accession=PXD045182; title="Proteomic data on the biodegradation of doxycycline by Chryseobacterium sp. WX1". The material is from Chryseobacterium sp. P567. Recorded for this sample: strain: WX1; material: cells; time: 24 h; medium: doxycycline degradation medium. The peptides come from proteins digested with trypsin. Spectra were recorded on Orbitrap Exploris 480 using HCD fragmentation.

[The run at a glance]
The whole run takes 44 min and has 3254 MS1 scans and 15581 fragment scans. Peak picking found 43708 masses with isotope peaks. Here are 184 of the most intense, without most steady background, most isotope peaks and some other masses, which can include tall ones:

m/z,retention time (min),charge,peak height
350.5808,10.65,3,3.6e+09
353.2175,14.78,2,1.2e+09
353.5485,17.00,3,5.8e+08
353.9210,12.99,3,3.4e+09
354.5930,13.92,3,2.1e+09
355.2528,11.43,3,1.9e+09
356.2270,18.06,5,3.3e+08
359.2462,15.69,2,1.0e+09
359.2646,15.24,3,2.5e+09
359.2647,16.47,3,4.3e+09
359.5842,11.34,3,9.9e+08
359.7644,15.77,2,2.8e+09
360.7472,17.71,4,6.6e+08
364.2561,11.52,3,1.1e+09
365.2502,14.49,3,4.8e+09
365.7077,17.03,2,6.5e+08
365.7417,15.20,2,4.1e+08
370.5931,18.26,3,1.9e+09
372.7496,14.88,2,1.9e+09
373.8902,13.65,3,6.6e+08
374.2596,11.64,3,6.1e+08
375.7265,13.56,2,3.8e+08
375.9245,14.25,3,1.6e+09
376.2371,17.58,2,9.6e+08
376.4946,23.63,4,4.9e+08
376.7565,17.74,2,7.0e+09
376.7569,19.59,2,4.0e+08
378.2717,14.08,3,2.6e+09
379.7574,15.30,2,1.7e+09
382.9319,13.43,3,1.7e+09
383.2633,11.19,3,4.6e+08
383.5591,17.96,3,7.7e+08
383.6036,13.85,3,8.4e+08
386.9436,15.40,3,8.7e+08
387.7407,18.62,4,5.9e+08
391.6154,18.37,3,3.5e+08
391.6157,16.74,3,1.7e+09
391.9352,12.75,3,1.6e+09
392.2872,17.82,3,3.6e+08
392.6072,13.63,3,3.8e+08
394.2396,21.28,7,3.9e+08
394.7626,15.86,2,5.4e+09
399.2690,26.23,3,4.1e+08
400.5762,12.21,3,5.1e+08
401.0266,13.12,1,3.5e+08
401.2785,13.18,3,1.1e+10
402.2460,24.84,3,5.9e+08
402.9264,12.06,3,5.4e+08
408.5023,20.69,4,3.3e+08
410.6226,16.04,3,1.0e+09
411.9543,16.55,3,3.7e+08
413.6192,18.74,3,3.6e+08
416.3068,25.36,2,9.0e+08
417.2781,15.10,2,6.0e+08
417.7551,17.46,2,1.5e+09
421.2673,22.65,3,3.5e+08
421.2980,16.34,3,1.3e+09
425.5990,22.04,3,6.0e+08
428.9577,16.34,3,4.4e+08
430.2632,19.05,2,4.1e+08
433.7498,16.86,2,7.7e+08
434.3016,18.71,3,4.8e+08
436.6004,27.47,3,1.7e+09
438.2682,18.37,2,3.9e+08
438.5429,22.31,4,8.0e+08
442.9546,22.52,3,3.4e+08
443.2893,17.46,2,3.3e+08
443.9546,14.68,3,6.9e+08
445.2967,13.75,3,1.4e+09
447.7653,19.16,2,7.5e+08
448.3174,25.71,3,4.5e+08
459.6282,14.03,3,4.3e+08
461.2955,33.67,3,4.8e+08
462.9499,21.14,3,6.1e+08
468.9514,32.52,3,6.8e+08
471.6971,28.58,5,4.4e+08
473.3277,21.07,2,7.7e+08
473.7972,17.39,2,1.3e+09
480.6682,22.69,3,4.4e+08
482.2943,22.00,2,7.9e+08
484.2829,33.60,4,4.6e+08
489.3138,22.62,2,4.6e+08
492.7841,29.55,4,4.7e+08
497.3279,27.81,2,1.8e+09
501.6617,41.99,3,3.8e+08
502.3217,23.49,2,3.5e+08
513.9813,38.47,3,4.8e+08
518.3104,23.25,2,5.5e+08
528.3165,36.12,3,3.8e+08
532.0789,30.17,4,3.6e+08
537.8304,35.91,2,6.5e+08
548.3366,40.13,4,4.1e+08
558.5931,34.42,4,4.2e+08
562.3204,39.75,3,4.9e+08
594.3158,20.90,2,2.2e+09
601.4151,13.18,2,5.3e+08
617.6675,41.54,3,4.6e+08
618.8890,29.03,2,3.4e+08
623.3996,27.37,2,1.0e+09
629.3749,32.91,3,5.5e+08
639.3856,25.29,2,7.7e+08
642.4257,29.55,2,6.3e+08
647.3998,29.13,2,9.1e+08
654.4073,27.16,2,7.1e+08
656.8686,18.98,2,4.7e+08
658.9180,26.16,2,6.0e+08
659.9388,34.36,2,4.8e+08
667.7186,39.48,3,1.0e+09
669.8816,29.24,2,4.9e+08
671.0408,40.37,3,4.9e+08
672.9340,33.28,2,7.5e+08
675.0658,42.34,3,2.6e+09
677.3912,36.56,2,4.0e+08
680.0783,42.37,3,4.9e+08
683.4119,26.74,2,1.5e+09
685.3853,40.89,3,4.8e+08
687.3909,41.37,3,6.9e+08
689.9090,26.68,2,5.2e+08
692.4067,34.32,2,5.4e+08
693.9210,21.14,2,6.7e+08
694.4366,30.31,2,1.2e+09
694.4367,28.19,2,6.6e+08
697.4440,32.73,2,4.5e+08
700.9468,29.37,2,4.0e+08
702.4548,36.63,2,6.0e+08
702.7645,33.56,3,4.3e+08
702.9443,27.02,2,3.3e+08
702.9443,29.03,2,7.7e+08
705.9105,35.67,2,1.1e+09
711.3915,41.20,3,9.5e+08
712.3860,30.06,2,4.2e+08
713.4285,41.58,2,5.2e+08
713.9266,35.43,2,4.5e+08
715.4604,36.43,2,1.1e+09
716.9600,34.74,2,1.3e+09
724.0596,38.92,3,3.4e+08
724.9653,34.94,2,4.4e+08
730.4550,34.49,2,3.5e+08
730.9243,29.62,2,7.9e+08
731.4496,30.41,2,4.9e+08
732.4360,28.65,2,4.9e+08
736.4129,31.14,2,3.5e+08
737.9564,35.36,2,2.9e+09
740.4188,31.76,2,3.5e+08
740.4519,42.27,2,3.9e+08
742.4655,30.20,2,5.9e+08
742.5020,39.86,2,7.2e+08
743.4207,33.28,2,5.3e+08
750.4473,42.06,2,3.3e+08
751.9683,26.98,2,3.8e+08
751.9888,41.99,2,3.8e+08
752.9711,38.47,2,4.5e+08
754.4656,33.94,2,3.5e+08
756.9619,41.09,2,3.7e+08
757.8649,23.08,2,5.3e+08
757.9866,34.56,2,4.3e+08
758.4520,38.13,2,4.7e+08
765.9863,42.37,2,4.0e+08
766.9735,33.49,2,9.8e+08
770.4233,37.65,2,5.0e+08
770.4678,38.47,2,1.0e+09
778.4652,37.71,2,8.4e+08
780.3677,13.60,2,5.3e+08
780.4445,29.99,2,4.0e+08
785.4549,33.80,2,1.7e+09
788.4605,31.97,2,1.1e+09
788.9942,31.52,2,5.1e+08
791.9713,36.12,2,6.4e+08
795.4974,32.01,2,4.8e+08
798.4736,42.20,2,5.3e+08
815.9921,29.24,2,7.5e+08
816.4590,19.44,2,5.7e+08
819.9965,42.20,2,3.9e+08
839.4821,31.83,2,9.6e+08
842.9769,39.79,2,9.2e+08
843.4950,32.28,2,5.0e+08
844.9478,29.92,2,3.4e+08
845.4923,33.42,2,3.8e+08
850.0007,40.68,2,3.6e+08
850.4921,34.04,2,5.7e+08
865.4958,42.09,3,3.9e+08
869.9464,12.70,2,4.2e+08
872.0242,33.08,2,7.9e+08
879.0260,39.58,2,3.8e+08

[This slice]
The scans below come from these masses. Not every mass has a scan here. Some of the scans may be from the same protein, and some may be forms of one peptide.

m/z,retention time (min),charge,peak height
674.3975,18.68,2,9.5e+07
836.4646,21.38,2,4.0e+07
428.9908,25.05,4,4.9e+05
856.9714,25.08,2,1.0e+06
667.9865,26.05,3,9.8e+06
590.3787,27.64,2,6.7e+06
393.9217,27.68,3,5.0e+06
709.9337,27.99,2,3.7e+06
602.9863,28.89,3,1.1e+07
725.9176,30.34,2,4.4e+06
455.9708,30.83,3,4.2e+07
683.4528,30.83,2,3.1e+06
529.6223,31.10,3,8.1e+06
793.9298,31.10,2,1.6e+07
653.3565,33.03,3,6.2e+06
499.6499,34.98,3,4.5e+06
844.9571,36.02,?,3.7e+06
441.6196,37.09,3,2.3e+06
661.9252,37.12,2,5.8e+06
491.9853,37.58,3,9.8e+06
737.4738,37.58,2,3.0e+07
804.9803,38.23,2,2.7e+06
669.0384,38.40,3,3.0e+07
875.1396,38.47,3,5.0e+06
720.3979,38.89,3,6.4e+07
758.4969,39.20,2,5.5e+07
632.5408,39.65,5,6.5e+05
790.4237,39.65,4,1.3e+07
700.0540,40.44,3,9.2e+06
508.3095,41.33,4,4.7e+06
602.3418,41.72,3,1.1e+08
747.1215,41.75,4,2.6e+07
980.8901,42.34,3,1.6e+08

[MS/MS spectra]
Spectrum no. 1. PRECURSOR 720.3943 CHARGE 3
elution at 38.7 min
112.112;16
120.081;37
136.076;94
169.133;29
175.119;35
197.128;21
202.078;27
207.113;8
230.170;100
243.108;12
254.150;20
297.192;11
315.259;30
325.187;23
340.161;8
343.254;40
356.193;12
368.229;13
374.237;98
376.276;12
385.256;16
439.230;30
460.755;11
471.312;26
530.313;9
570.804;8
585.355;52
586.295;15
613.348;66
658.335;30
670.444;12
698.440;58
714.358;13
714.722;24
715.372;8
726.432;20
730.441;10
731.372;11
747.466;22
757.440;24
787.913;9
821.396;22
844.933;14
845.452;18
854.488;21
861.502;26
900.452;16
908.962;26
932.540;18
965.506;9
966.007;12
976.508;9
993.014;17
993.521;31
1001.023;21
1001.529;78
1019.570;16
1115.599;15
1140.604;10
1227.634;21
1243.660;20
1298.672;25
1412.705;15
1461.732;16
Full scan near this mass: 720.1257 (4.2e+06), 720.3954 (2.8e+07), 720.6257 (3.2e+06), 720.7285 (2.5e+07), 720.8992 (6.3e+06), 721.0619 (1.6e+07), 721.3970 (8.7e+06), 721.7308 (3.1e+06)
Interpretation: [+229.1629]-IQNLYASFMDTNK[+229.1629]R
Chance of being right: 0.99
Also possible: none in contention
Matched peaks: 230.170: whole tag | 374.237: y4²⁺ | 136.076: immonium Y | 698.440: b4 | 585.355: b3 | 343.254: b1 | 120.081: immonium F | 175.119: y1 | 315.259: a1 | 861.502: b5 | 908.962: y13²⁺ | 471.312: b2 | 1298.672: y9 | 714.722: precursor-NH3³⁺ | 747.466: y4 | 1227.634: y8 | 932.540: b6 | 1019.570: b7 | 900.452: y13-NH3²⁺ | 1461.732: y10 | 1412.705: b10 | 844.933: y12²⁺ | 243.108: internal-QN | 670.444: a4 | 356.193: internal-QNL | 731.372: y10²⁺ | 1140.604: y7 | 730.441: y4-NH3 | 787.913: y11²⁺ | 976.508: y6-NH3 | 570.804: y7²⁺

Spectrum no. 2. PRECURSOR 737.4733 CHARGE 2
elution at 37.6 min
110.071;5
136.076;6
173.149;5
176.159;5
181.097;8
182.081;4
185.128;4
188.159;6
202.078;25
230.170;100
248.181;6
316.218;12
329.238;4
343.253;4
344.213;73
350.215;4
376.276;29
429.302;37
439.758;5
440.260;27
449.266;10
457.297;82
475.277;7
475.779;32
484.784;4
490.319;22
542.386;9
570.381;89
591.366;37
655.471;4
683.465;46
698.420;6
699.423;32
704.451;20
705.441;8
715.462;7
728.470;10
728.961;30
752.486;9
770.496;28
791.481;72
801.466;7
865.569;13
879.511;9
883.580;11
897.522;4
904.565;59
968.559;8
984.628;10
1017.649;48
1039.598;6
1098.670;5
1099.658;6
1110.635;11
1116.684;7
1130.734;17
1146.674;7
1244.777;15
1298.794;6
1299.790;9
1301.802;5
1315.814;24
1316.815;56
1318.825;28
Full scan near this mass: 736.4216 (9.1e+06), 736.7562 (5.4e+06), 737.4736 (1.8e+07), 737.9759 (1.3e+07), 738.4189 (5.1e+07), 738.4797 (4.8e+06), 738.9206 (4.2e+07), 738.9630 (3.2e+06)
Interpretation: [+229.1629]-NIIISLTNK[+229.1629]
Chance of being right: 0.99
Also possible: none in contention
Matched peaks: 230.170: whole tag | 570.381: b3 | 457.297: b2 | 344.213: b1 | 791.481: y5 | 904.565: y6 | 1017.649: y7 | 683.465: b4 | 591.366: y3 | 429.302: a2 | 728.961: precursor-NH3²⁺ | 376.276: y1 | 770.496: b5 | 490.319: y2 | 704.451: y4 | 1130.734: y8 | 865.569: b6-H2O | 316.218: a1 | 883.580: b6 | 984.628: b7 | 728.470: precursor-H2O²⁺ | 542.386: a3 | 752.486: b5-H2O | 1098.670: b8 | 655.471: a4

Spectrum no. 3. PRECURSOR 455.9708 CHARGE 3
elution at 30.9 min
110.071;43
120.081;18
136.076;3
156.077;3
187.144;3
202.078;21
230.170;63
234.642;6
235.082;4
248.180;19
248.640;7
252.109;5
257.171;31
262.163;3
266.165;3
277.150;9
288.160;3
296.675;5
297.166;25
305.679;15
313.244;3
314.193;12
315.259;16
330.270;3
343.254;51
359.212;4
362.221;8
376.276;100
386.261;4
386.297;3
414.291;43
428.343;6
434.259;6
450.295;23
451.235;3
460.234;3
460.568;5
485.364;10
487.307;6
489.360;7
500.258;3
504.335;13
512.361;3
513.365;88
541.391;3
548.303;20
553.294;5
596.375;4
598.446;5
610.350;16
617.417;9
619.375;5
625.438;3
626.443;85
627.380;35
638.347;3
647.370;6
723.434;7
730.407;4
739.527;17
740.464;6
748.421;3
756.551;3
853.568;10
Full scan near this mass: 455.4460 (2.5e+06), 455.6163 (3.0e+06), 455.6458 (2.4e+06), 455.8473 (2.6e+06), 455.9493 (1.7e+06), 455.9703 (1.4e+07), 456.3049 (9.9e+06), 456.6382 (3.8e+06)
Interpretation: [+229.1629]-IAVIINHK[+229.1629]
Chance of being right: 0.99
Also possible: none in contention
Matched peaks: 376.276: y1 | 513.365: b3 | 626.443: b4 | 230.170: whole tag | 343.254: b1 | 110.071: immonium H | 414.291: b2 | 627.380: y3 | 257.171: y2²⁺ | 450.295: precursor-NH3³⁺ | 739.527: b5 | 610.350: y3-NH3 | 315.259: a1 | 305.679: y3-NH3²⁺ | 314.193: y3²⁺ | 853.568: b6 | 485.364: a3 | 362.221: y4-NH3²⁺ | 723.434: y4-NH3 | 740.464: y4 | 487.307: b7-NH3²⁺ | 598.446: a4 | 252.109: internal-NH | 386.297: a2

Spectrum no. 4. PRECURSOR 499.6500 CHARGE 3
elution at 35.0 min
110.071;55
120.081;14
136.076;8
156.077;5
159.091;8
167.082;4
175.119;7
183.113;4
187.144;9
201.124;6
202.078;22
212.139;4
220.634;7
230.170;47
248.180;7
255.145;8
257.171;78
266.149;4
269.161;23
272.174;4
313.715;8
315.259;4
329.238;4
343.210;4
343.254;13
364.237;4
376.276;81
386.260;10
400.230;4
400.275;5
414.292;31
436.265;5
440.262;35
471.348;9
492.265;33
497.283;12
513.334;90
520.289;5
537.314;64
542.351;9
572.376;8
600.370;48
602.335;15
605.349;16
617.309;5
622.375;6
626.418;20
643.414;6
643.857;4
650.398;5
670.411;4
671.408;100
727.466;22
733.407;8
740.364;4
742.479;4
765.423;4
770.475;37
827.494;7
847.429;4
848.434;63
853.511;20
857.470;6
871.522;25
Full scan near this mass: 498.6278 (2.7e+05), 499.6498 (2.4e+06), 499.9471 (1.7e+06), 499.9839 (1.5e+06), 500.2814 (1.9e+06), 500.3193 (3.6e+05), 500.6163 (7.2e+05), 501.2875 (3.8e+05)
Interpretation: [+229.1629]-LAWAVTIHK[+229.1629]
Chance of being right: 0.99
Also possible: none in contention
Matched peaks: 671.408: b4 | 513.334: y2 | 376.276: y1 | 257.171: y2²⁺ | 110.071: immonium H | 600.370: b3 | 230.170: whole tag | 770.475: b5 | 414.292: b2 | 871.522: b6 | 727.466: y4 | 853.511: b6-H2O | 626.418: y3 | 343.254: b1 | 159.091: immonium W | 313.715: y3²⁺ | 572.376: a3 | 201.124: internal-VT | 643.414: a4 | 183.113: internal-VT-H2O | 315.259: a1 | 364.237: y4²⁺ | 742.479: a5

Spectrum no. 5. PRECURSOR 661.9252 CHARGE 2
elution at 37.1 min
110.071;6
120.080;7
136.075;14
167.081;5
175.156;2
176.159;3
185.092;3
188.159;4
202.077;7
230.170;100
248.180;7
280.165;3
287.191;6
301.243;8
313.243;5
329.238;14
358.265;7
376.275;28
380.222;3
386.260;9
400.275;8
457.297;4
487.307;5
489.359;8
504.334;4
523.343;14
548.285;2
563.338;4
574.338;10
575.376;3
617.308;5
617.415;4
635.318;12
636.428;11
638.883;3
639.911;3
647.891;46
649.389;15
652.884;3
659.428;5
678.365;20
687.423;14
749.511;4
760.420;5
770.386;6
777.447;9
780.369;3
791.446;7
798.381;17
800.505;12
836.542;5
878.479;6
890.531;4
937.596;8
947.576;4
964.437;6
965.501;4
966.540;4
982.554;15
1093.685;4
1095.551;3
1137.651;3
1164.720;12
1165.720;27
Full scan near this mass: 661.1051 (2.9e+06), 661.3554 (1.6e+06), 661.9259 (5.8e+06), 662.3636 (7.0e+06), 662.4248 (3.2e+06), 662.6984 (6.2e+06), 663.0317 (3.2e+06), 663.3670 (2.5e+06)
Interpretation: [+229.1629]-GVTSIIFK[+229.1629]
Chance of being right: 0.99
Also possible: none in contention
Matched peaks: 230.170: whole tag | 376.275: y1 | 687.423: b5 | 523.343: y2 | 800.505: b6 | 636.428: y3 | 574.338: b4 | 386.260: b2 | 937.596: y6 | 358.265: a2 | 120.080: immonium F | 287.191: b1 | 487.307: b3 | 836.542: y5 | 659.428: a5 | 749.511: y4 | 947.576: b7

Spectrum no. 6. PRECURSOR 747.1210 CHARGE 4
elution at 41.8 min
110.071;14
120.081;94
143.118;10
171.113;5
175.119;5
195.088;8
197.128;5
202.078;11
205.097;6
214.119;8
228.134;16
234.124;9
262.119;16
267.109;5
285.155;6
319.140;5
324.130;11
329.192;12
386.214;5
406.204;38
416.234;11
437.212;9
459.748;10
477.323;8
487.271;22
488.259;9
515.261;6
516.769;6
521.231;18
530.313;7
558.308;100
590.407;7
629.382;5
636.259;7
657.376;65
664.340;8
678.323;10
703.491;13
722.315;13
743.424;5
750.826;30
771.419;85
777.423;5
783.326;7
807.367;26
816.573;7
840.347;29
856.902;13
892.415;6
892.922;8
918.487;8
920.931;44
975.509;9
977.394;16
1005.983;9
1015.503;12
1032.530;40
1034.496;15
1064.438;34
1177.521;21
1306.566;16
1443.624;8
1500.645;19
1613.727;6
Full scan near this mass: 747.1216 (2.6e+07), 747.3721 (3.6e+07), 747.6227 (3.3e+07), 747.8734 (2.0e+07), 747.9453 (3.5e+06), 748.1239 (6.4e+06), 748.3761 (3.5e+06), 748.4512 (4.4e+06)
Interpretation: [+229.1629]-ADAAVNFGGIGAVIGHEISHGFDDSGSR
Chance of being right: 0.99
Also possible: none in contention
Matched peaks: 558.308: b4 | 120.081: immonium F | 771.419: b6 | 657.376: b5 | 920.931: y18²⁺ | 1032.530: b9 | 406.204: y4 | 1064.438: y10 | 750.826: y14²⁺ | 840.347: y8 | 807.367: y15²⁺ | 487.271: b3 | 1177.521: y11 | 1500.645: y14 | 521.231: y5 | 262.119: internal-NF | 228.134: internal-GGI | 1306.566: y12 | 1034.496: y21²⁺ | 110.071: immonium H | 722.315: y13²⁺ | 856.902: y16²⁺ | 1015.503: b9-NH3 | 324.130: internal-GHE | 416.234: b2 | 143.118: internal-AV-CO | 234.124: internal-NF-CO | 975.509: b8 | 437.212: internal-IGHE | 1005.983: y20²⁺ | 892.922: y17²⁺ M+1 | 214.119: internal-VN | 918.487: b7 | 195.088: internal-GH | 1443.624: y13 | 783.326: y7 | 530.313: a4 | 636.259: y6 | 892.415: y17²⁺ | 1613.727: y15 | 205.097: internal-FG | 285.155: internal-AVN | 175.119: y1 | 267.109: internal-HE | 629.382: a5 | 319.140: internal-NFG | 743.424: a6 | 171.113: internal-AV

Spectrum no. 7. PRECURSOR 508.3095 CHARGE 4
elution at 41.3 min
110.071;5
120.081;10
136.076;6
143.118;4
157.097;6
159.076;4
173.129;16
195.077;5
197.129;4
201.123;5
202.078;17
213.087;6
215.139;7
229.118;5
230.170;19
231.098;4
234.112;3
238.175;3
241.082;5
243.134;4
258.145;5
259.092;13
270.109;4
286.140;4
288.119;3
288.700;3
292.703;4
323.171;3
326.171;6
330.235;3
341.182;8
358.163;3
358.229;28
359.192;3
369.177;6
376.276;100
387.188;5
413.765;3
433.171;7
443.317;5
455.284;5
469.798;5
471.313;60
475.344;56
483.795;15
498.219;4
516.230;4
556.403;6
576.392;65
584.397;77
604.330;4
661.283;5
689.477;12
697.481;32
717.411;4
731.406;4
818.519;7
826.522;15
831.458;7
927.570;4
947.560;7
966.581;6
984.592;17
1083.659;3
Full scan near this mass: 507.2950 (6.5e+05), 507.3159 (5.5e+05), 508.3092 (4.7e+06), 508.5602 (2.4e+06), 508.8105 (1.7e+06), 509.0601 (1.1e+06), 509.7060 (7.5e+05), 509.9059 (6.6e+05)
Interpretation: [+229.1629]-QLLIETGVEEITVK[+229.1629]
Chance of being right: 0.99
Also possible: none in contention
Matched peaks: 376.276: y1 | 584.397: b3 | 576.392: y3 | 471.313: b2 | 475.344: y2 | 697.481: b4 | 358.229: b1 | 230.170: whole tag | 984.592: b7 | 173.129: internal-TV-CO | 826.522: b5 | 259.092: internal-EE | 689.477: y4 | 947.560: y6 | 215.139: internal-IT | 818.519: y5 | 157.097: internal-GV | 966.581: b7-H2O | 556.403: a3 | 213.087: internal-ET-H2O | 443.317: a2 | 241.082: internal-EE-H2O | 201.123: internal-TV | 387.188: internal-ETGV | 229.118: internal-VE | 258.145: internal-TGV | 270.109: internal-ETG-H2O | 927.570: b6 | 243.134: internal-IE | 286.140: internal-GVE | 231.098: internal-ET | 197.129: internal-IT-H2O | 159.076: internal-TG | 1083.659: b8 | 330.235: a1 | 238.175: y2²⁺ | 358.163: internal-VEE | 288.119: internal-ETG | 288.700: y3²⁺

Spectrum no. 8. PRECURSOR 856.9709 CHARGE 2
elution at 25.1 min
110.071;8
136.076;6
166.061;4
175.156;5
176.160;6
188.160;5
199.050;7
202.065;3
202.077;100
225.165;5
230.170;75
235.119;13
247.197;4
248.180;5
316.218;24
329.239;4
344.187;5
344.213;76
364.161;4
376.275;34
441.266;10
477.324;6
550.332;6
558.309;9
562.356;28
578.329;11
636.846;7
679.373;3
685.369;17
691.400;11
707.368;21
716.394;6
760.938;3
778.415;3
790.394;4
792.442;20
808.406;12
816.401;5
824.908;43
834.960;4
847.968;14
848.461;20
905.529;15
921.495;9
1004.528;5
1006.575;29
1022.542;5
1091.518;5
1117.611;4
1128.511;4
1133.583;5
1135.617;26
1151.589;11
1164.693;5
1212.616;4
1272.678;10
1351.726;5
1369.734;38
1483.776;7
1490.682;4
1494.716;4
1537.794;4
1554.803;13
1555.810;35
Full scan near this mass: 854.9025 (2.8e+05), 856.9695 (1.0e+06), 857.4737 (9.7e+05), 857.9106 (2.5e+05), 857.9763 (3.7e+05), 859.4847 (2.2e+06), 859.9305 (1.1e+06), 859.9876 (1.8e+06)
Interpretation: [+229.1629]-NPHETLTEWK[+229.1629]
Chance of being right: 0.99
Also possible: none in contention
Matched peaks: 344.213: b1 | 230.170: whole tag | 1369.734: y9 | 376.275: y1 | 1006.575: y6 | 562.356: y2 | 1135.617: y7 | 316.218: a1 | 707.368: b4 | 848.461: precursor-NH3²⁺ | 792.442: y4 | 685.369: y9²⁺ | 905.529: y5 | 847.968: precursor-H2O²⁺ | 235.119: internal-PH | 808.406: b5 | 578.329: b3 | 1151.589: b8 | 691.400: y3 | 1272.678: y8 | 441.266: b2 | 921.495: b6 | 110.071: immonium H | 636.846: y8²⁺ | 550.332: a3 | 1351.726: y9-H2O | 1004.528: b7-H2O | 1133.583: b8-H2O | 1022.542: b7 | 1117.611: y7-H2O | 364.161: internal-PHE | 679.373: a4

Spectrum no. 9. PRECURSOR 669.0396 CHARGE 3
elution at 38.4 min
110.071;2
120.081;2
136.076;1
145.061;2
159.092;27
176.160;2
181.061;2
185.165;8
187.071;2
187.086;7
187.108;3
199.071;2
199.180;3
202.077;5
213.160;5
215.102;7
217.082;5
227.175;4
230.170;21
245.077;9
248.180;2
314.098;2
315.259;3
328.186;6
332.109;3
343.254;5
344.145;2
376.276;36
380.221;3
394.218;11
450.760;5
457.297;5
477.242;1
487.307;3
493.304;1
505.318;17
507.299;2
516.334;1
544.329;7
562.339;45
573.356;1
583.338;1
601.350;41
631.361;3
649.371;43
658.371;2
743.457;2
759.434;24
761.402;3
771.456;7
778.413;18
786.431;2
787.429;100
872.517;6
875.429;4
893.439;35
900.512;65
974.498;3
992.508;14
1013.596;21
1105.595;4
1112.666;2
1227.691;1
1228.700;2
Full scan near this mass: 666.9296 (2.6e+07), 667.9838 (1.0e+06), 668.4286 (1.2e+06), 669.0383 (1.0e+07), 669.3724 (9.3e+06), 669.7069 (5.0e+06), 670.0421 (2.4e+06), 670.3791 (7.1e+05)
Interpretation: [+229.1629]-INSGWILVDESGEK[+229.1629]
Chance of being right: 0.99
Also possible: none in contention
Matched peaks: 787.429: b5 | 900.512: b6 | 562.339: y3 | 649.371: y4 | 601.350: b4 | 376.276: y1 | 893.439: y6 | 159.092: immonium W | 759.434: a5 | 230.170: whole tag | 1013.596: b7 | 778.413: y5 | 505.318: y2 | 992.508: y7 | 245.077: internal-DE | 185.165: internal-LV-CO | 544.329: b3 | 215.102: internal-VD | 872.517: a6 | 328.186: internal-LVD | 343.254: b1 | 217.082: internal-ES | 213.160: internal-LV | 457.297: b2 | 875.429: y6-H2O | 1105.595: y8 | 227.175: internal-IL | 631.361: y4-H2O | 199.180: internal-IL-CO | 332.109: internal-DES | 187.108: internal-VD-CO | 974.498: y7-H2O | 315.259: a1 | 487.307: y2-H2O | 199.071: internal-ES-H2O | 1112.666: b8 | 1228.700: b9 M+1 | 314.098: internal-DES-H2O | 344.145: internal-VDE | 145.061: internal-SG | 187.071: internal-GE | 516.334: a3 | 573.356: a4 | 1227.691: b9 | 583.338: b4-H2O

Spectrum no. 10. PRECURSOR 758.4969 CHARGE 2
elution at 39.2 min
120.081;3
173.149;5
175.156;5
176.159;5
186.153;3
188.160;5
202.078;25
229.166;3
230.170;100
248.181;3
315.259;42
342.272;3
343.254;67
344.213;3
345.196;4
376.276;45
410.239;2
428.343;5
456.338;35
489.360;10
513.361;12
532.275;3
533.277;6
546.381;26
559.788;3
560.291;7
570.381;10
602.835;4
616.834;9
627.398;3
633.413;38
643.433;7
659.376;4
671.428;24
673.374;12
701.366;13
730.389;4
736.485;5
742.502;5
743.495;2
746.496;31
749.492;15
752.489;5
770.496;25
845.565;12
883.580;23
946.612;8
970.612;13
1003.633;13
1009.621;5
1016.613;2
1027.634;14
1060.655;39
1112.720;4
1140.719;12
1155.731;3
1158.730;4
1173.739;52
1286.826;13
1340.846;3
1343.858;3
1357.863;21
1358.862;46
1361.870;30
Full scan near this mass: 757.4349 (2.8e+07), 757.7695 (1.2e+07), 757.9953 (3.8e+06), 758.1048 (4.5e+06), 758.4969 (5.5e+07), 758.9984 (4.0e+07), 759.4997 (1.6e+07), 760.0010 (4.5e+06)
Interpretation: [+229.1629]-ILGGTVLSGIK[+229.1629]
Chance of being right: 0.99
Also possible: none in contention
Matched peaks: 230.170: whole tag | 343.254: b1 | 1173.739: y10 | 376.276: y1 | 315.259: a1 | 1060.655: y9 | 633.413: y4 | 456.338: b2 | 746.496: y5 | 546.381: y3 | 770.496: b6 | 671.428: b5 | 883.580: b7 | 749.492: precursor-H2O²⁺ | 1027.634: b9 | 970.612: b8 | 1003.633: y8 | 845.565: y6 | 1140.719: b10 | 513.361: b3 | 570.381: b4 | 489.360: y2 | 946.612: y7 | 643.433: a5 | 752.489: b6-H2O | 428.343: a2 | 742.502: a6 | 1009.621: b9-H2O | 1112.720: a10 | 1155.731: y10-H2O

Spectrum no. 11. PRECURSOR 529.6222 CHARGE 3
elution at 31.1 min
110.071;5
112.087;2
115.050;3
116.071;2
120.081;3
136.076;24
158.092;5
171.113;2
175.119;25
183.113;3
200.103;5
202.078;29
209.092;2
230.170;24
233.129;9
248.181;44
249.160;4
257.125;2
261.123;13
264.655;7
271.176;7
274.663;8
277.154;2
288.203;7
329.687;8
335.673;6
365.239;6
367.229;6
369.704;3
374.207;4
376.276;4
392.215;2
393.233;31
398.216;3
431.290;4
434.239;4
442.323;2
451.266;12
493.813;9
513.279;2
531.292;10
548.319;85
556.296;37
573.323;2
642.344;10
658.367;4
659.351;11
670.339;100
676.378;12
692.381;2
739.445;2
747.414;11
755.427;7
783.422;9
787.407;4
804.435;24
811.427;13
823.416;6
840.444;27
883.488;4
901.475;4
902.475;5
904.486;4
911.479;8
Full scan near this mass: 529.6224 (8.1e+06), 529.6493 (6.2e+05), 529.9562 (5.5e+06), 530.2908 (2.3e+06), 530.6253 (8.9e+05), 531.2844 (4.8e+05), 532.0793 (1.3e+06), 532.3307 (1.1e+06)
Interpretation: [+229.1629]-YYNLGAQPYLR
Chance of being right: 0.99
Also possible: none in contention
Matched peaks: 670.339: b3 | 548.319: y4 | 556.296: b2 | 393.233: b1 | 840.444: b5 | 175.119: y1 | 230.170: whole tag | 136.076: immonium Y | 804.435: y7 | 261.123: internal-PY | 451.266: y3 | 676.378: y5 | 747.414: y6 | 659.351: y5-NH3 | 642.344: a3 | 531.292: y4-NH3 | 783.422: b4 | 233.129: internal-PY-CO | 911.479: b6 | 274.663: y4²⁺ | 271.176: y2-NH3 | 288.203: y2 | 755.427: a4 | 365.239: a1 | 823.416: b5-NH3 | 158.092: y1-NH3 | 200.103: internal-AQ | 883.488: a6 | 787.407: y7-NH3 | 434.239: y3-NH3 | 249.160: internal-YL-CO | 374.207: y6²⁺ | 171.113: internal-LG | 257.125: internal-GAQ | 277.154: internal-YL | 112.087: immonium R-NH3

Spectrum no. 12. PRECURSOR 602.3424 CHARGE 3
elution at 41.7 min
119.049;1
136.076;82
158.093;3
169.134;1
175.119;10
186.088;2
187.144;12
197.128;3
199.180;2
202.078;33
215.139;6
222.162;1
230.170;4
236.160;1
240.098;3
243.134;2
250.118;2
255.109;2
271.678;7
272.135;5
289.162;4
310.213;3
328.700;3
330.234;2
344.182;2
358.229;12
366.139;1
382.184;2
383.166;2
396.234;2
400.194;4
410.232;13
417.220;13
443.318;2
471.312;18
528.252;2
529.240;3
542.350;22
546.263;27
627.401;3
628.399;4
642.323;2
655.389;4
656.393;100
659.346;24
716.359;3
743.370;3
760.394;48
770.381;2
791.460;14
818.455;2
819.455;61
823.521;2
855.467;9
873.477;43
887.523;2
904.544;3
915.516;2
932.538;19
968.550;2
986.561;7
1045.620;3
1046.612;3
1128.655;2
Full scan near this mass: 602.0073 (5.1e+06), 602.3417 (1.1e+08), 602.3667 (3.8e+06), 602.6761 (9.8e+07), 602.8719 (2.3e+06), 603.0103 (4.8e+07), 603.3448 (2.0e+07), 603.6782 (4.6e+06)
Interpretation: [+229.1629]-QLANYLLTLEQNR
Chance of being right: 0.99
Also possible: none in contention
Matched peaks: 656.393: b4 | 136.076: immonium Y | 819.455: b5 | 760.394: y6 | 873.477: y7 | 546.263: y4 | 659.346: y5 | 542.350: b3 | 932.538: b6 | 471.312: b2 | 791.460: a5 | 417.220: y3 | 187.144: internal-LT-CO | 358.229: b1 | 175.119: y1 | 855.467: y7-H2O | 986.561: y8 | 215.139: internal-LT | 272.135: y2-NH3 | 628.399: a4 | 400.194: y3-NH3 | 289.162: y2 | 230.170: whole tag | 197.128: internal-LT-H2O | 904.544: a6 | 743.370: y6-NH3 | 158.093: y1-NH3 | 1045.620: b7 | 529.240: y4-NH3 | 186.088: internal-AN | 968.550: y8-H2O | 528.252: y4-H2O | 330.234: a1 | 642.323: y5-NH3 | 243.134: internal-LE | 443.318: a2 | 915.516: b6-NH3 | 1128.655: b8-H2O | 344.182: internal-TLE

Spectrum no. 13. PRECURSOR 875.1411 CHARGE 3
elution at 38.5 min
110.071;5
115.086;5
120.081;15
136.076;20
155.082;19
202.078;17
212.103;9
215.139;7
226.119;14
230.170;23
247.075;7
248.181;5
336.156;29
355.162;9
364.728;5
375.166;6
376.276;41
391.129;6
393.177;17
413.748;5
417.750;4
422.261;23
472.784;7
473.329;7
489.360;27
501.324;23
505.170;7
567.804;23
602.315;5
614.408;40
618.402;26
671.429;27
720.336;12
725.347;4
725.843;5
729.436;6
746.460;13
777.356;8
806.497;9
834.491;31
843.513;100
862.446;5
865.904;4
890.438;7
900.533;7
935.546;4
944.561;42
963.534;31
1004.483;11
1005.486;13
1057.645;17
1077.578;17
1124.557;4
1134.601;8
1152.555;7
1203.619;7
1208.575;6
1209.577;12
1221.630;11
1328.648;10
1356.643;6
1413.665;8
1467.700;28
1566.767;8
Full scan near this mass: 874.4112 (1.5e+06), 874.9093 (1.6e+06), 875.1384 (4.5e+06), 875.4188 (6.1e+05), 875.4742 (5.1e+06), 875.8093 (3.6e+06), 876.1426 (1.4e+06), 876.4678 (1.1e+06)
Interpretation: [+229.1629]-TGLIGYENGSMDVITPQEIK[+229.1629]
Chance of being right: 0.99
Also possible: none in contention
Matched peaks: 843.513: y5 | 944.561: y6 | 376.276: y1 | 614.408: b4 | 834.491: b6 | 963.534: b7 | 1467.700: b12 | 671.429: b5 | 489.360: y2 | 618.402: y3 | 501.324: b3 | 422.261: y5²⁺ | 230.170: whole tag | 136.076: immonium Y | 1077.578: b8 | 1057.645: y7 | 226.119: internal-PQ | 746.460: y4 | 1221.630: b10 | 355.162: internal-PQE | 806.497: a6 | 1134.601: b9 | 1566.767: b13 | 1203.619: b10-H2O | 215.139: internal-IT | 473.329: a3 | 472.784: y6²⁺ | 247.075: internal-MD | 391.129: internal-GSMD | 729.436: y4-NH3 | 364.728: y4-H2O²⁺ | 413.748: y5-NH3²⁺ | 935.546: a7

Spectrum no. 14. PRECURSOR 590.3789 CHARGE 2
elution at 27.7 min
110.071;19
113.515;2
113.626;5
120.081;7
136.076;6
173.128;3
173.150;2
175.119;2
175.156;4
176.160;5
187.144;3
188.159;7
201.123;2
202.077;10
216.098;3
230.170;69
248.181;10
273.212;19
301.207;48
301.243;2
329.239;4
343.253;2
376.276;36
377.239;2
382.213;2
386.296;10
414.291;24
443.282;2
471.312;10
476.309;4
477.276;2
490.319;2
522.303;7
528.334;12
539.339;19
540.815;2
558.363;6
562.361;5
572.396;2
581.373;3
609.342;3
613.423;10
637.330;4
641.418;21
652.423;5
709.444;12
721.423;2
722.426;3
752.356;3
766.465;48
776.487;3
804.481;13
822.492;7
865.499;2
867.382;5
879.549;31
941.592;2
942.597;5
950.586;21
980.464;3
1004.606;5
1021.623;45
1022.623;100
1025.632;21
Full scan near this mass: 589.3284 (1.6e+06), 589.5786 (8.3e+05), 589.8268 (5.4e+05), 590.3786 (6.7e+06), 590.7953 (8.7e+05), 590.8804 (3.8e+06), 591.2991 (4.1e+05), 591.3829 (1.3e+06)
Interpretation: [+229.1629]-AIGGLYK[+229.1629]
Chance of being right: 0.95
Also possible: none in contention
Matched peaks: 230.170: whole tag | 766.465: y5 | 301.207: b1 | 376.276: y1 | 879.549: y6 | 414.291: b2 | 641.418: b5 | 539.339: y2 | 273.212: a1 | 804.481: b6 | 528.334: b4 | 709.444: y4 | 471.312: b3 | 613.423: a5 | 386.296: a2 | 136.076: immonium Y | 652.423: y3 | 581.373: precursor-H2O²⁺ | 776.487: a6

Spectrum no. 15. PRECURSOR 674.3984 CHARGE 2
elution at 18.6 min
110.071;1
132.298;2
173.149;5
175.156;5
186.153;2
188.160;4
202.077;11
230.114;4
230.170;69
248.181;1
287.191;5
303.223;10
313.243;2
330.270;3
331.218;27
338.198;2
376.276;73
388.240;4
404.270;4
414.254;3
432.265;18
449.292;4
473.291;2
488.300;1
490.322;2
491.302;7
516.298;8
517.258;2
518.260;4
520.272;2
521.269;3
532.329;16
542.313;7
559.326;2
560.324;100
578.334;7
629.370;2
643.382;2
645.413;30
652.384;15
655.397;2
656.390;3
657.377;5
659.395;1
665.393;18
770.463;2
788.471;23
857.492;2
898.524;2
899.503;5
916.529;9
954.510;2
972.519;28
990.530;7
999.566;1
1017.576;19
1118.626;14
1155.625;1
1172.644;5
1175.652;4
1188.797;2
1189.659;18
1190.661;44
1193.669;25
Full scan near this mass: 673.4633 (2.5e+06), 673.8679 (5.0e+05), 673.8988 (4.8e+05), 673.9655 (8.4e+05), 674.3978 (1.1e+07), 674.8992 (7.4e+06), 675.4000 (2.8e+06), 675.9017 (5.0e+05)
Interpretation: [+229.1629]-TTQIPSDK[+229.1629]
Chance of being right: 0.98
Also possible: none in contention
Matched peaks: 560.324: b3 | 376.276: y1 | 230.170: whole tag | 972.519: b7 | 331.218: b1 | 788.471: y5 | 1017.576: y7 | 432.265: b2 | 665.393: precursor-H2O²⁺ | 532.329: a3 | 303.223: a1 | 916.529: y6 | 491.302: y2 | 542.313: b3-H2O | 578.334: y3 | 899.503: y6-NH3 | 657.377: y4-H2O | 230.114: internal-TQ | 404.270: a2 | 414.254: b2-H2O | 655.397: b4-H2O | 770.463: b5 | 473.291: y2-H2O | 898.524: y6-H2O | 857.492: b6 | 338.198: y4²⁺ | 954.510: b7-H2O | 999.566: y7-H2O

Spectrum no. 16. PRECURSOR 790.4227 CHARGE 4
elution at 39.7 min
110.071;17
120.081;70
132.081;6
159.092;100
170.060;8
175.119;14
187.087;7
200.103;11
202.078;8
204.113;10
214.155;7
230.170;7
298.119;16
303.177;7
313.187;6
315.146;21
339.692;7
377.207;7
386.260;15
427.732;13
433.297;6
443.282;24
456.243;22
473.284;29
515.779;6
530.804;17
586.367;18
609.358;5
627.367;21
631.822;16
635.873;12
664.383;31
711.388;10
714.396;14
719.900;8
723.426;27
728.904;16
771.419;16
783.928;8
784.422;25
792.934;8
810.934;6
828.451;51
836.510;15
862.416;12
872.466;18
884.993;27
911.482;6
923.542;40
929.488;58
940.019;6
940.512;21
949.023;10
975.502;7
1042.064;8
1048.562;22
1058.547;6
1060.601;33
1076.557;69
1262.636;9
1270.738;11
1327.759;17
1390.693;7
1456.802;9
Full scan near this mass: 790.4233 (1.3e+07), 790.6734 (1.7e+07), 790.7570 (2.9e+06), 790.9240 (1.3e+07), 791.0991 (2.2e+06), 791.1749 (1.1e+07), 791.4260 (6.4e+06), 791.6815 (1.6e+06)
Interpretation: [+229.1629]-GVGPSSGTGFWQIAQEGPIHSLHIGIQR
Chance of being right: 0.99
Also possible: none in contention
Matched peaks: 159.092: immonium W | 120.081: immonium F | 1076.557: b10 | 929.488: b9 | 828.451: y15²⁺ | 923.542: y8 | 1060.601: y9 | 664.383: y12²⁺ | 473.284: y4 | 884.993: y16²⁺ | 723.426: y6 | 784.422: y14-NH3²⁺ | 443.282: b3 | 1048.562: a10 | 940.512: y17-NH3²⁺ | 315.146: internal-WQ | 627.367: b5 | 586.367: y5 | 872.466: b8 | 530.804: y9²⁺ | 110.071: immonium H | 1327.759: y12 | 771.419: b7 | 728.904: y13²⁺ | 836.510: y7 | 386.260: b2 | 714.396: b6 | 175.119: y1 | 635.873: y11²⁺ | 1270.738: y11 | 200.103: internal-AQ | 949.023: y17²⁺ | 1456.802: y13 | 1262.636: b11 | 792.934: y14²⁺ | 1042.064: y18²⁺ | 719.900: y13-H2O²⁺ | 783.928: y14-H2O²⁺ | 303.177: y2 | 230.170: whole tag | 1390.693: b12 | 911.482: b9-H2O | 313.187: internal-QIA | 940.019: y17-H2O²⁺ | 1058.547: b10-H2O | 609.358: b5-H2O

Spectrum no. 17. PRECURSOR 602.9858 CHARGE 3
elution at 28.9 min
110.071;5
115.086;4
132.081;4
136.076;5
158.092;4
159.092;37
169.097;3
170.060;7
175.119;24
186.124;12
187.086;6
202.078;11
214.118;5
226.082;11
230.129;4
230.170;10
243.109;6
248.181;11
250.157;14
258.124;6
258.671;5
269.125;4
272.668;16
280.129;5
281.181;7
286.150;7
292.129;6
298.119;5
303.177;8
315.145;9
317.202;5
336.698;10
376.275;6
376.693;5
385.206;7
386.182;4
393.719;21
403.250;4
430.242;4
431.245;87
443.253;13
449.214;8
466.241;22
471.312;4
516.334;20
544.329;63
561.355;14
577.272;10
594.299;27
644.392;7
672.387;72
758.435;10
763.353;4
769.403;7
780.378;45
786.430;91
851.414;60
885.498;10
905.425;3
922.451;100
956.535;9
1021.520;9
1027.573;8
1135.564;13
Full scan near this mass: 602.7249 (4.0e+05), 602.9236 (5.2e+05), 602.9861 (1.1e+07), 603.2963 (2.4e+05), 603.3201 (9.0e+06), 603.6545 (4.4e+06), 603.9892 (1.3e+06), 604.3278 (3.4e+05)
Interpretation: [+229.1629]-SNLQNVAAWQYQR
Chance of being right: 0.99
Also possible: none in contention
Matched peaks: 922.451: y7 | 786.430: b5 | 431.245: b2 | 672.387: b4 | 544.329: b3 | 851.414: y6 | 780.378: y5 | 159.092: immonium W | 594.299: y4 | 175.119: y1 | 466.241: y3 | 516.334: a3 | 1135.564: y9 | 186.124: internal-NV-CO | 577.272: y4-NH3 | 230.170: whole tag | 758.435: a5 | 885.498: b6 | 1021.520: y8 | 315.145: internal-WQ | 956.535: b7 | 449.214: y3-NH3 | 303.177: y2 | 1027.573: b8 | 644.392: a4 | 286.150: y2-NH3 | 769.403: b5-NH3 | 243.109: internal-QN | 258.124: internal-AW | 292.129: internal-QY | 136.076: immonium Y | 317.202: b1 | 214.118: internal-NV | 230.129: internal-AW-CO | 386.182: internal-AWQ | 158.092: y1-NH3 | 403.250: a2 | 763.353: y5-NH3 | 905.425: y7-NH3

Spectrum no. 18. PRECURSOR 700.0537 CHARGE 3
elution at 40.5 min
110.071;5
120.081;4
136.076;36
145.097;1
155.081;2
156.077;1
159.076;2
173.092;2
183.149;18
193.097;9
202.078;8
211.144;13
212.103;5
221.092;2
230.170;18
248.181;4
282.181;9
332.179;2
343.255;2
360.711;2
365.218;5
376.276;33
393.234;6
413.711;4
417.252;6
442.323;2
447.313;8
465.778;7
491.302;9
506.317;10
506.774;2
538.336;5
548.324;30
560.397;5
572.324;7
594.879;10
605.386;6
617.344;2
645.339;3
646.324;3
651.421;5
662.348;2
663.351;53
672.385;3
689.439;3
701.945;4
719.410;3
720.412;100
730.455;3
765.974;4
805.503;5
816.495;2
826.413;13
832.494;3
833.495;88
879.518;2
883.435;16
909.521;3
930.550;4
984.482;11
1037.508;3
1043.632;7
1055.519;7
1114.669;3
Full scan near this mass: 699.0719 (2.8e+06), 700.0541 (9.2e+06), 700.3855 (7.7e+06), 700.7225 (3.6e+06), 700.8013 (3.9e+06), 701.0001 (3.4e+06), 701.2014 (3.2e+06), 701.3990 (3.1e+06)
Interpretation: [+229.1629]-YIVDIPIATGYN[+0.9840]GDK[+229.1629]
Chance of being right: 0.99
Also possible: none in contention
Matched peaks: 720.412: b4 | 833.495: b5 | 663.351: y4 | 136.076: immonium Y | 376.276: y1 | 548.324: y3 | 230.170: whole tag | 183.149: internal-IP-CO | 883.435: y6 | 826.413: y5 | 211.144: internal-IP | 984.482: y7 | 506.317: b2 | 491.302: y2 | 282.181: internal-PIA | 193.097: internal-GY-CO | 1055.519: y8 | 1043.632: b7 | 605.386: b3 | 393.234: b1 | 805.503: a5 | 930.550: b6 | 413.711: y5²⁺ | 1037.508: y8-H2O | 646.324: y4-NH3 | 645.339: y4-H2O | 1114.669: b8 | 173.092: internal-AT | 155.081: internal-AT-H2O | 332.179: y4²⁺ | 159.076: internal-TG | 221.092: internal-GY | 145.097: internal-AT-CO

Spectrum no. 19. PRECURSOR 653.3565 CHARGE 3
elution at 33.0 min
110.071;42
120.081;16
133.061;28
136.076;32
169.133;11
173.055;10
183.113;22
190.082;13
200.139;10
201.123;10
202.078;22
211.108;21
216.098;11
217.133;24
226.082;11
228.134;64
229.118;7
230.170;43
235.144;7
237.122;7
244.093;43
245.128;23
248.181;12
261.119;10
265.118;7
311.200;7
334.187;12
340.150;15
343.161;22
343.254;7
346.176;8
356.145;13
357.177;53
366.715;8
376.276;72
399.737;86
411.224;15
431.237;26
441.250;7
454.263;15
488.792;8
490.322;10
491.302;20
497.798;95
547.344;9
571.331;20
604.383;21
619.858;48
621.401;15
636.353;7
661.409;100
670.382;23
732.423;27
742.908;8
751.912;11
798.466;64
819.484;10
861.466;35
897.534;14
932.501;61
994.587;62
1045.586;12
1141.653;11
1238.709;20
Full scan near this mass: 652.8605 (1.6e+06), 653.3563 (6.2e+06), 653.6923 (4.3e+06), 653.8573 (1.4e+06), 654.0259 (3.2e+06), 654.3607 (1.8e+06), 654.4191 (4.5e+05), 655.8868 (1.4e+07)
Interpretation: INEVYTPFPVHGLDK[+229.1629]
Chance of being right: 0.99
Also possible: none in contention
Matched peaks: 661.409: y4 | 497.798: y7²⁺ | 399.737: y5²⁺ | 376.276: y1 | 228.134: b2 | 798.466: y5 | 994.587: y7 | 357.177: b3 | 619.858: y9²⁺ | 230.170: whole tag | 244.093: internal-NE | 110.071: immonium H | 136.076: immonium Y | 217.133: internal-PF-CO | 245.128: internal-PF | 670.382: y10²⁺ | 343.161: internal-NEV | 604.383: y3 | 211.108: b2-NH3 | 571.331: y8²⁺ | 1238.709: y9 | 491.302: y2 | 120.081: immonium F | 340.150: b3-NH3 | 897.534: y6 | 334.187: internal-PVH | 226.082: internal-NE-H2O | 751.912: y11²⁺ | 216.098: internal-NE-CO | 1141.653: y8 | 200.139: a2 | 201.123: internal-EV-CO | 346.176: internal-TPF | 742.908: y11-H2O²⁺ | 488.792: y7-H2O²⁺ | 229.118: internal-EV | 237.122: internal-YT-CO | 441.250: internal-PFPV | 265.118: internal-YT

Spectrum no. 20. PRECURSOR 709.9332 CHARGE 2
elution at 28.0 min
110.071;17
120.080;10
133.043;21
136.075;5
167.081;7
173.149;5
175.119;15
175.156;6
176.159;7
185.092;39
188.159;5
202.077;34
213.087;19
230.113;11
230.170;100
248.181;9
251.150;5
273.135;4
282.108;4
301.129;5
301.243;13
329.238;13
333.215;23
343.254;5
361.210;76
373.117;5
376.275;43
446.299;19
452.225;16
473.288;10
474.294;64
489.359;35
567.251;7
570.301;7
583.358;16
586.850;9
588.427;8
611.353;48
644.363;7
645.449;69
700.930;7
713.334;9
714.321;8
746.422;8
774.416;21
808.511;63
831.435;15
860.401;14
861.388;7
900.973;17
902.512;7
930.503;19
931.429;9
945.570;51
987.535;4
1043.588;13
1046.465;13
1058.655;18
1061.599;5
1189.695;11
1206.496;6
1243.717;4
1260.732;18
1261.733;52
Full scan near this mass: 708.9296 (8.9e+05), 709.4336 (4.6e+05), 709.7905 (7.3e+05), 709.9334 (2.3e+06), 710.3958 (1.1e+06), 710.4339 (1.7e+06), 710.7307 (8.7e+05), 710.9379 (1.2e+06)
Interpretation: [+229.1629]-MIHYGVLK[+229.1629]
Chance of being right: 0.99
Also possible: none in contention
Matched peaks: 230.170: whole tag | 361.210: b1 | 645.449: y4 | 474.294: b2 | 808.511: y5 | 945.570: y6 | 611.353: b3 | 376.275: y1 | 489.359: y2 | 333.215: a1 | 774.416: b4 | 446.299: a2 | 930.503: b6 | 1058.655: y7 | 110.071: immonium H | 583.358: a3 | 831.435: b5 | 1043.588: b7 | 473.288: y6²⁺ | 588.427: y3 | 746.422: a4 | 902.512: a6 | 700.930: precursor-H2O²⁺ | 301.129: internal-HY | 136.075: immonium Y | 251.150: internal-IH | 273.135: internal-HY-CO

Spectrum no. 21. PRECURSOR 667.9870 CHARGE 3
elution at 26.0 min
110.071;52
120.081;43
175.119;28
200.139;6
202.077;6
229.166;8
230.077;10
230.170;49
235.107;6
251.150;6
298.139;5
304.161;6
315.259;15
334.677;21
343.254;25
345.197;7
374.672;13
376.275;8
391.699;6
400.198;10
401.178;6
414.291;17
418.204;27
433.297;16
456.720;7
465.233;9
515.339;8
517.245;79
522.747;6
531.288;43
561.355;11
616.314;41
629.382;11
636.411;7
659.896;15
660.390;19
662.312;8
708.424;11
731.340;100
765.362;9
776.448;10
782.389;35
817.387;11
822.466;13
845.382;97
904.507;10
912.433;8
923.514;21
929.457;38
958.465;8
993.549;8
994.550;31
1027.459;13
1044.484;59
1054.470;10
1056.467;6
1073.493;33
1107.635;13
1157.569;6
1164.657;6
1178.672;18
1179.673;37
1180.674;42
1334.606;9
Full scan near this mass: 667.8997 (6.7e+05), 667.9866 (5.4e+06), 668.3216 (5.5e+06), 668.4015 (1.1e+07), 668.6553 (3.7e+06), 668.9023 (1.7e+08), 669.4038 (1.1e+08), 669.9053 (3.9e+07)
Interpretation: [+229.1629]-DGDVDNIDFNHLNER
Chance of being right: 0.99
Also possible: none in contention
Matched peaks: 731.340: b5 | 845.382: b6 | 517.245: b3 | 1044.484: y8 | 110.071: immonium H | 230.170: whole tag | 120.081: immonium F | 531.288: y4 | 616.314: b4 | 929.457: y7 | 782.389: y6 | 1073.493: b8 | 175.119: y1 | 418.204: y3 | 334.677: y5²⁺ | 1027.459: y8-NH3 | 817.387: a6 | 230.077: internal-DN | 400.198: y3-H2O | 1334.606: b10 | 765.362: y6-NH3 | 465.233: y7²⁺ | 912.433: y7-NH3 | 958.465: b7 | 662.312: precursor-NH3³⁺ | 456.720: y7-NH3²⁺ | 345.197: b1 | 522.747: y8²⁺ | 1056.467: b8-NH3 | 391.699: y6²⁺ | 304.161: y2 | 1157.569: y9 | 251.150: internal-HL | 401.178: y3-NH3

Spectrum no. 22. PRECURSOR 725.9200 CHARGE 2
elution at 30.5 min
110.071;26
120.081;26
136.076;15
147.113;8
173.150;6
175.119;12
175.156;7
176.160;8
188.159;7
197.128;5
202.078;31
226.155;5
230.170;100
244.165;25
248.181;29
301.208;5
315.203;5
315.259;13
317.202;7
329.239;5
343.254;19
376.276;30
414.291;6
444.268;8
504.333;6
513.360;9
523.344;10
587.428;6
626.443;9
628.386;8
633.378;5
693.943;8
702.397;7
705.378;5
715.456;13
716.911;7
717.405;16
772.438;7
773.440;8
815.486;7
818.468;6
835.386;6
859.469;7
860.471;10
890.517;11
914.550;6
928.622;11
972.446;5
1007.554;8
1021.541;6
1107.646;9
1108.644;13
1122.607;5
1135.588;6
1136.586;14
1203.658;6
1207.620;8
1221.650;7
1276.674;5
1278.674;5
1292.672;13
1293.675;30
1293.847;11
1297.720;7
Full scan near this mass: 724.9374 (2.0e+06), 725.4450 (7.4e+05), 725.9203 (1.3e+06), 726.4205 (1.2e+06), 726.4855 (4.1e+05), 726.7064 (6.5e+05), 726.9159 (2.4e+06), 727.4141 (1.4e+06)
Interpretation: [+229.1629]-VN[+0.9840]NFIEQK[+229.1629]
Chance of being right: 0.75
Also possible: none in contention
Matched peaks: 230.170: whole tag | 376.276: y1 | 120.081: immonium F | 717.405: precursor-NH3²⁺ | 1007.554: y6 | 444.268: b2 | 716.911: precursor-H2O²⁺ | 818.468: b5 | 504.333: y2 | 705.378: b4 | 1122.607: y7 | 329.239: b1 | 633.378: y3

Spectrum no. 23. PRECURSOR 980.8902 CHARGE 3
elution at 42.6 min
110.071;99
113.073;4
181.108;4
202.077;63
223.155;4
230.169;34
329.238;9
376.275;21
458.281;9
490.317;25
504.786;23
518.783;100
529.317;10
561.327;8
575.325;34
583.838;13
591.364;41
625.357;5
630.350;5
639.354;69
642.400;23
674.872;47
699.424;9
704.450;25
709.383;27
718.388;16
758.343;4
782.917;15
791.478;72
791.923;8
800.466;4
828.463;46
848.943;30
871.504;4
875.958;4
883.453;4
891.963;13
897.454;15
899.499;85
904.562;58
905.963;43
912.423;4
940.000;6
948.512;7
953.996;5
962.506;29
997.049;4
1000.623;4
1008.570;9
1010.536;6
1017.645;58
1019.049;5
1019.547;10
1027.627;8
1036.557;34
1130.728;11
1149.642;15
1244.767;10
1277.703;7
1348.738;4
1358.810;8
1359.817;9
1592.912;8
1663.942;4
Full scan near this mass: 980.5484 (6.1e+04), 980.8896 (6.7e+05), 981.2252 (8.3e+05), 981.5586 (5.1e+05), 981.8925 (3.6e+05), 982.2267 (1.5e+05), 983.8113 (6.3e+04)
Against scan 2, this peptide measures about 1466.72 Da heavier. Shared peaks include scan 2's y1, y2, y3, y4, y5, y6, y7 and y8.
Interpretation: [+229.1629]-VEAIGEAHIQASFNNIIISLTNK[+229.1629]
Chance of being right: 0.99
Also possible: none in contention
Matched peaks: 518.783: b8²⁺ | 110.071: immonium H | 899.499: b7 | 791.478: y5 | 639.354: b10²⁺ | 904.562: y6 | 1017.645: y7 | 674.872: b11²⁺ | 828.463: b6 | 905.963: b15²⁺ | 591.364: y3 | 1036.557: b8 | 230.169: whole tag | 575.325: b9²⁺ | 848.943: b14²⁺ | 962.506: b16²⁺ | 709.383: b12-H2O²⁺ | 704.450: y4 | 490.317: y2 | 642.400: b4 | 376.275: y1 | 718.388: b12²⁺ | 897.454: b15-NH3²⁺ | 1149.642: b9 | 782.917: b13-H2O²⁺ | 1130.728: y8 | 1019.547: b17²⁺ M+1 | 1244.767: y9 | 529.317: b3 | 329.238: b1 | 699.424: b5 | 1008.570: a8 | 458.281: b2 | 1359.817: y10 M+1 | 1358.810: y10 | 1592.912: y12 | 791.923: b13²⁺ | 1277.703: b10 | 1010.536: b17-NH3²⁺ | 953.996: b16-NH3²⁺ | 1019.049: b17²⁺ | 630.350: b10-H2O²⁺ | 1663.942: y13 | 1348.738: b11 | 1000.623: y7-NH3 | 800.466: a6 | 871.504: a7

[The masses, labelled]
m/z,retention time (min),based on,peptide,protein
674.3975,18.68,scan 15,[+229.1629]-TTQIPSDK[+229.1629],a variant or close relative of M13 family peptidase (A0A411DQS2)
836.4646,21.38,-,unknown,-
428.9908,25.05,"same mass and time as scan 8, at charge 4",[+229.1629]-NPHETLTEWK[+229.1629],AAA family ATPase (A0A411DK85)
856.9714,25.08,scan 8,[+229.1629]-NPHETLTEWK[+229.1629],AAA family ATPase (A0A411DK85)
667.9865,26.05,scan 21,[+229.1629]-DGDVDNIDFNHLNER,AAA family ATPase (A0A411DK85)
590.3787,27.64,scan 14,[+229.1629]-AIGGLYK[+229.1629],RNA-binding protein (A0A411DQC3)
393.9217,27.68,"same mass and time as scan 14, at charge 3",[+229.1629]-AIGGLYK[+229.1629],RNA-binding protein (A0A411DQC3)
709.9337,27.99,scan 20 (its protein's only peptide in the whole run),[+229.1629]-MIHYGVLK[+229.1629],Glycosyltransferase family 2 protein (A0A411DTZ5) (rests on one peptide)
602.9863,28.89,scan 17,[+229.1629]-SNLQNVAAWQYQR,M13 family peptidase (A0A411DQS2)
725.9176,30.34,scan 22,[+229.1629]-VN[+0.9840]NFIEQK[+229.1629] (uncertain),"AAA family ATPase (A0A411DK85), if the peptide is right"
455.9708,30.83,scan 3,[+229.1629]-IAVIINHK[+229.1629],N-acetyltransferase (A0AAD0YZ10)
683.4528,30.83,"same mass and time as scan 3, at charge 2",[+229.1629]-IAVIINHK[+229.1629],N-acetyltransferase (A0AAD0YZ10)
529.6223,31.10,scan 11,[+229.1629]-YYNLGAQPYLR,a variant or close relative of T9SS type A sorting domain-containing protein (A0A411DPX4)
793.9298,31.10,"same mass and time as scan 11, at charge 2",[+229.1629]-YYNLGAQPYLR,a variant or close relative of T9SS type A sorting domain-containing protein (A0A411DPX4)
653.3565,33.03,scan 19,INEVYTPFPVHGLDK[+229.1629],DUF3341 domain-containing protein (A0A1Z3W6S6)
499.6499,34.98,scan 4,[+229.1629]-LAWAVTIHK[+229.1629],AAA family ATPase (A0A411DK85)
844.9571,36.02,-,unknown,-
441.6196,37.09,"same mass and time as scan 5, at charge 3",[+229.1629]-GVTSIIFK[+229.1629],N-acetyltransferase (A0AAD0YZ10)
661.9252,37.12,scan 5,[+229.1629]-GVTSIIFK[+229.1629],N-acetyltransferase (A0AAD0YZ10)
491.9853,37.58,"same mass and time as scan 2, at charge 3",[+229.1629]-NIIISLTNK[+229.1629],rpsK
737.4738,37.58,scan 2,[+229.1629]-NIIISLTNK[+229.1629],rpsK
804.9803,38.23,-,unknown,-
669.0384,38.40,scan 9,[+229.1629]-INSGWILVDESGEK[+229.1629],RNA-binding protein (A0A411DQC3)
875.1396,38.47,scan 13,[+229.1629]-TGLIGYENGSMDVITPQEIK[+229.1629],T9SS type A sorting domain-containing protein (A0A411DPX4)
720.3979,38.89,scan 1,[+229.1629]-IQNLYASFMDTNK[+229.1629]R,M13 family peptidase (A0A411DQS2)
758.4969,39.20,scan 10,[+229.1629]-ILGGTVLSGIK[+229.1629],T9SS type A sorting domain-containing protein (A0A411DPX4)
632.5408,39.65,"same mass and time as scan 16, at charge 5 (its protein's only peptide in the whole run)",[+229.1629]-GVGPSSGTGFWQIAQEGPIHSLHIGIQR,a variant or close relative of hutG (rests on one peptide)
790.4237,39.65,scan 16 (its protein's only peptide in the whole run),[+229.1629]-GVGPSSGTGFWQIAQEGPIHSLHIGIQR,a variant or close relative of hutG (rests on one peptide)
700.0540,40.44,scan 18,[+229.1629]-YIVDIPIATGYN[+0.9840]GDK[+229.1629],T9SS type A sorting domain-containing protein (A0A411DPX4)
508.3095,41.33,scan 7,[+229.1629]-QLLIETGVEEITVK[+229.1629],DUF3341 domain-containing protein (A0A1Z3W6S6)
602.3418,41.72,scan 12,[+229.1629]-QLANYLLTLEQNR,M13 family peptidase (A0A411DQS2)
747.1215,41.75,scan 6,[+229.1629]-ADAAVNFGGIGAVIGHEISHGFDDSGSR,M13 family peptidase (A0A411DQS2)
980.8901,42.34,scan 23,[+229.1629]-VEAIGEAHIQASFNNIIISLTNK[+229.1629],rpsK

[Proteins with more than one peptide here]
- Scans 1, 6, 12, 15 and 17: 5 peptides of M13 family peptidase (EU348_16575, A0A411DQS2, Chryseobacterium indologenes) or of its close relatives.
- Scans 2 and 23: 2 peptides of Small ribosomal subunit protein uS11 (rpsK, A0A1Z3W7K0, Chryseobacterium indologenes). These scans cover residues 15-37 of its 129 residues.
- Scans 3 and 5: 2 peptides of N-acetyltransferase (EG352_19035, A0AAD0YZ10, Chryseobacterium indologenes). These scans cover residues 72-79 and 319-326 of its 379 residues.
- Scans 4, 8 and 21: 3 peptides of AAA family ATPase (EU348_05970, A0A411DK85, Chryseobacterium indologenes). These scans cover residues 207-221, 363-371 and 672-681 of its 708 residues. Scan 22 may belong here too.
- Scans 7 and 19: 2 peptides of DUF3341 domain-containing protein (EG352_15720, A0A1Z3W6S6, Chryseobacterium indologenes). These scans cover residues 31-45 and 158-171 of its 173 residues.
- Scans 9 and 14: 2 peptides of RNA-binding protein (EU348_15795, A0A411DQC3, Chryseobacterium indologenes). These scans cover residues 15-28 and 254-260 of its 274 residues.
- Scans 10, 11, 13 and 18: 4 peptides of T9SS type A sorting domain-containing protein (EU348_14810, A0A411DPX4, Chryseobacterium indologenes) or of its close relatives.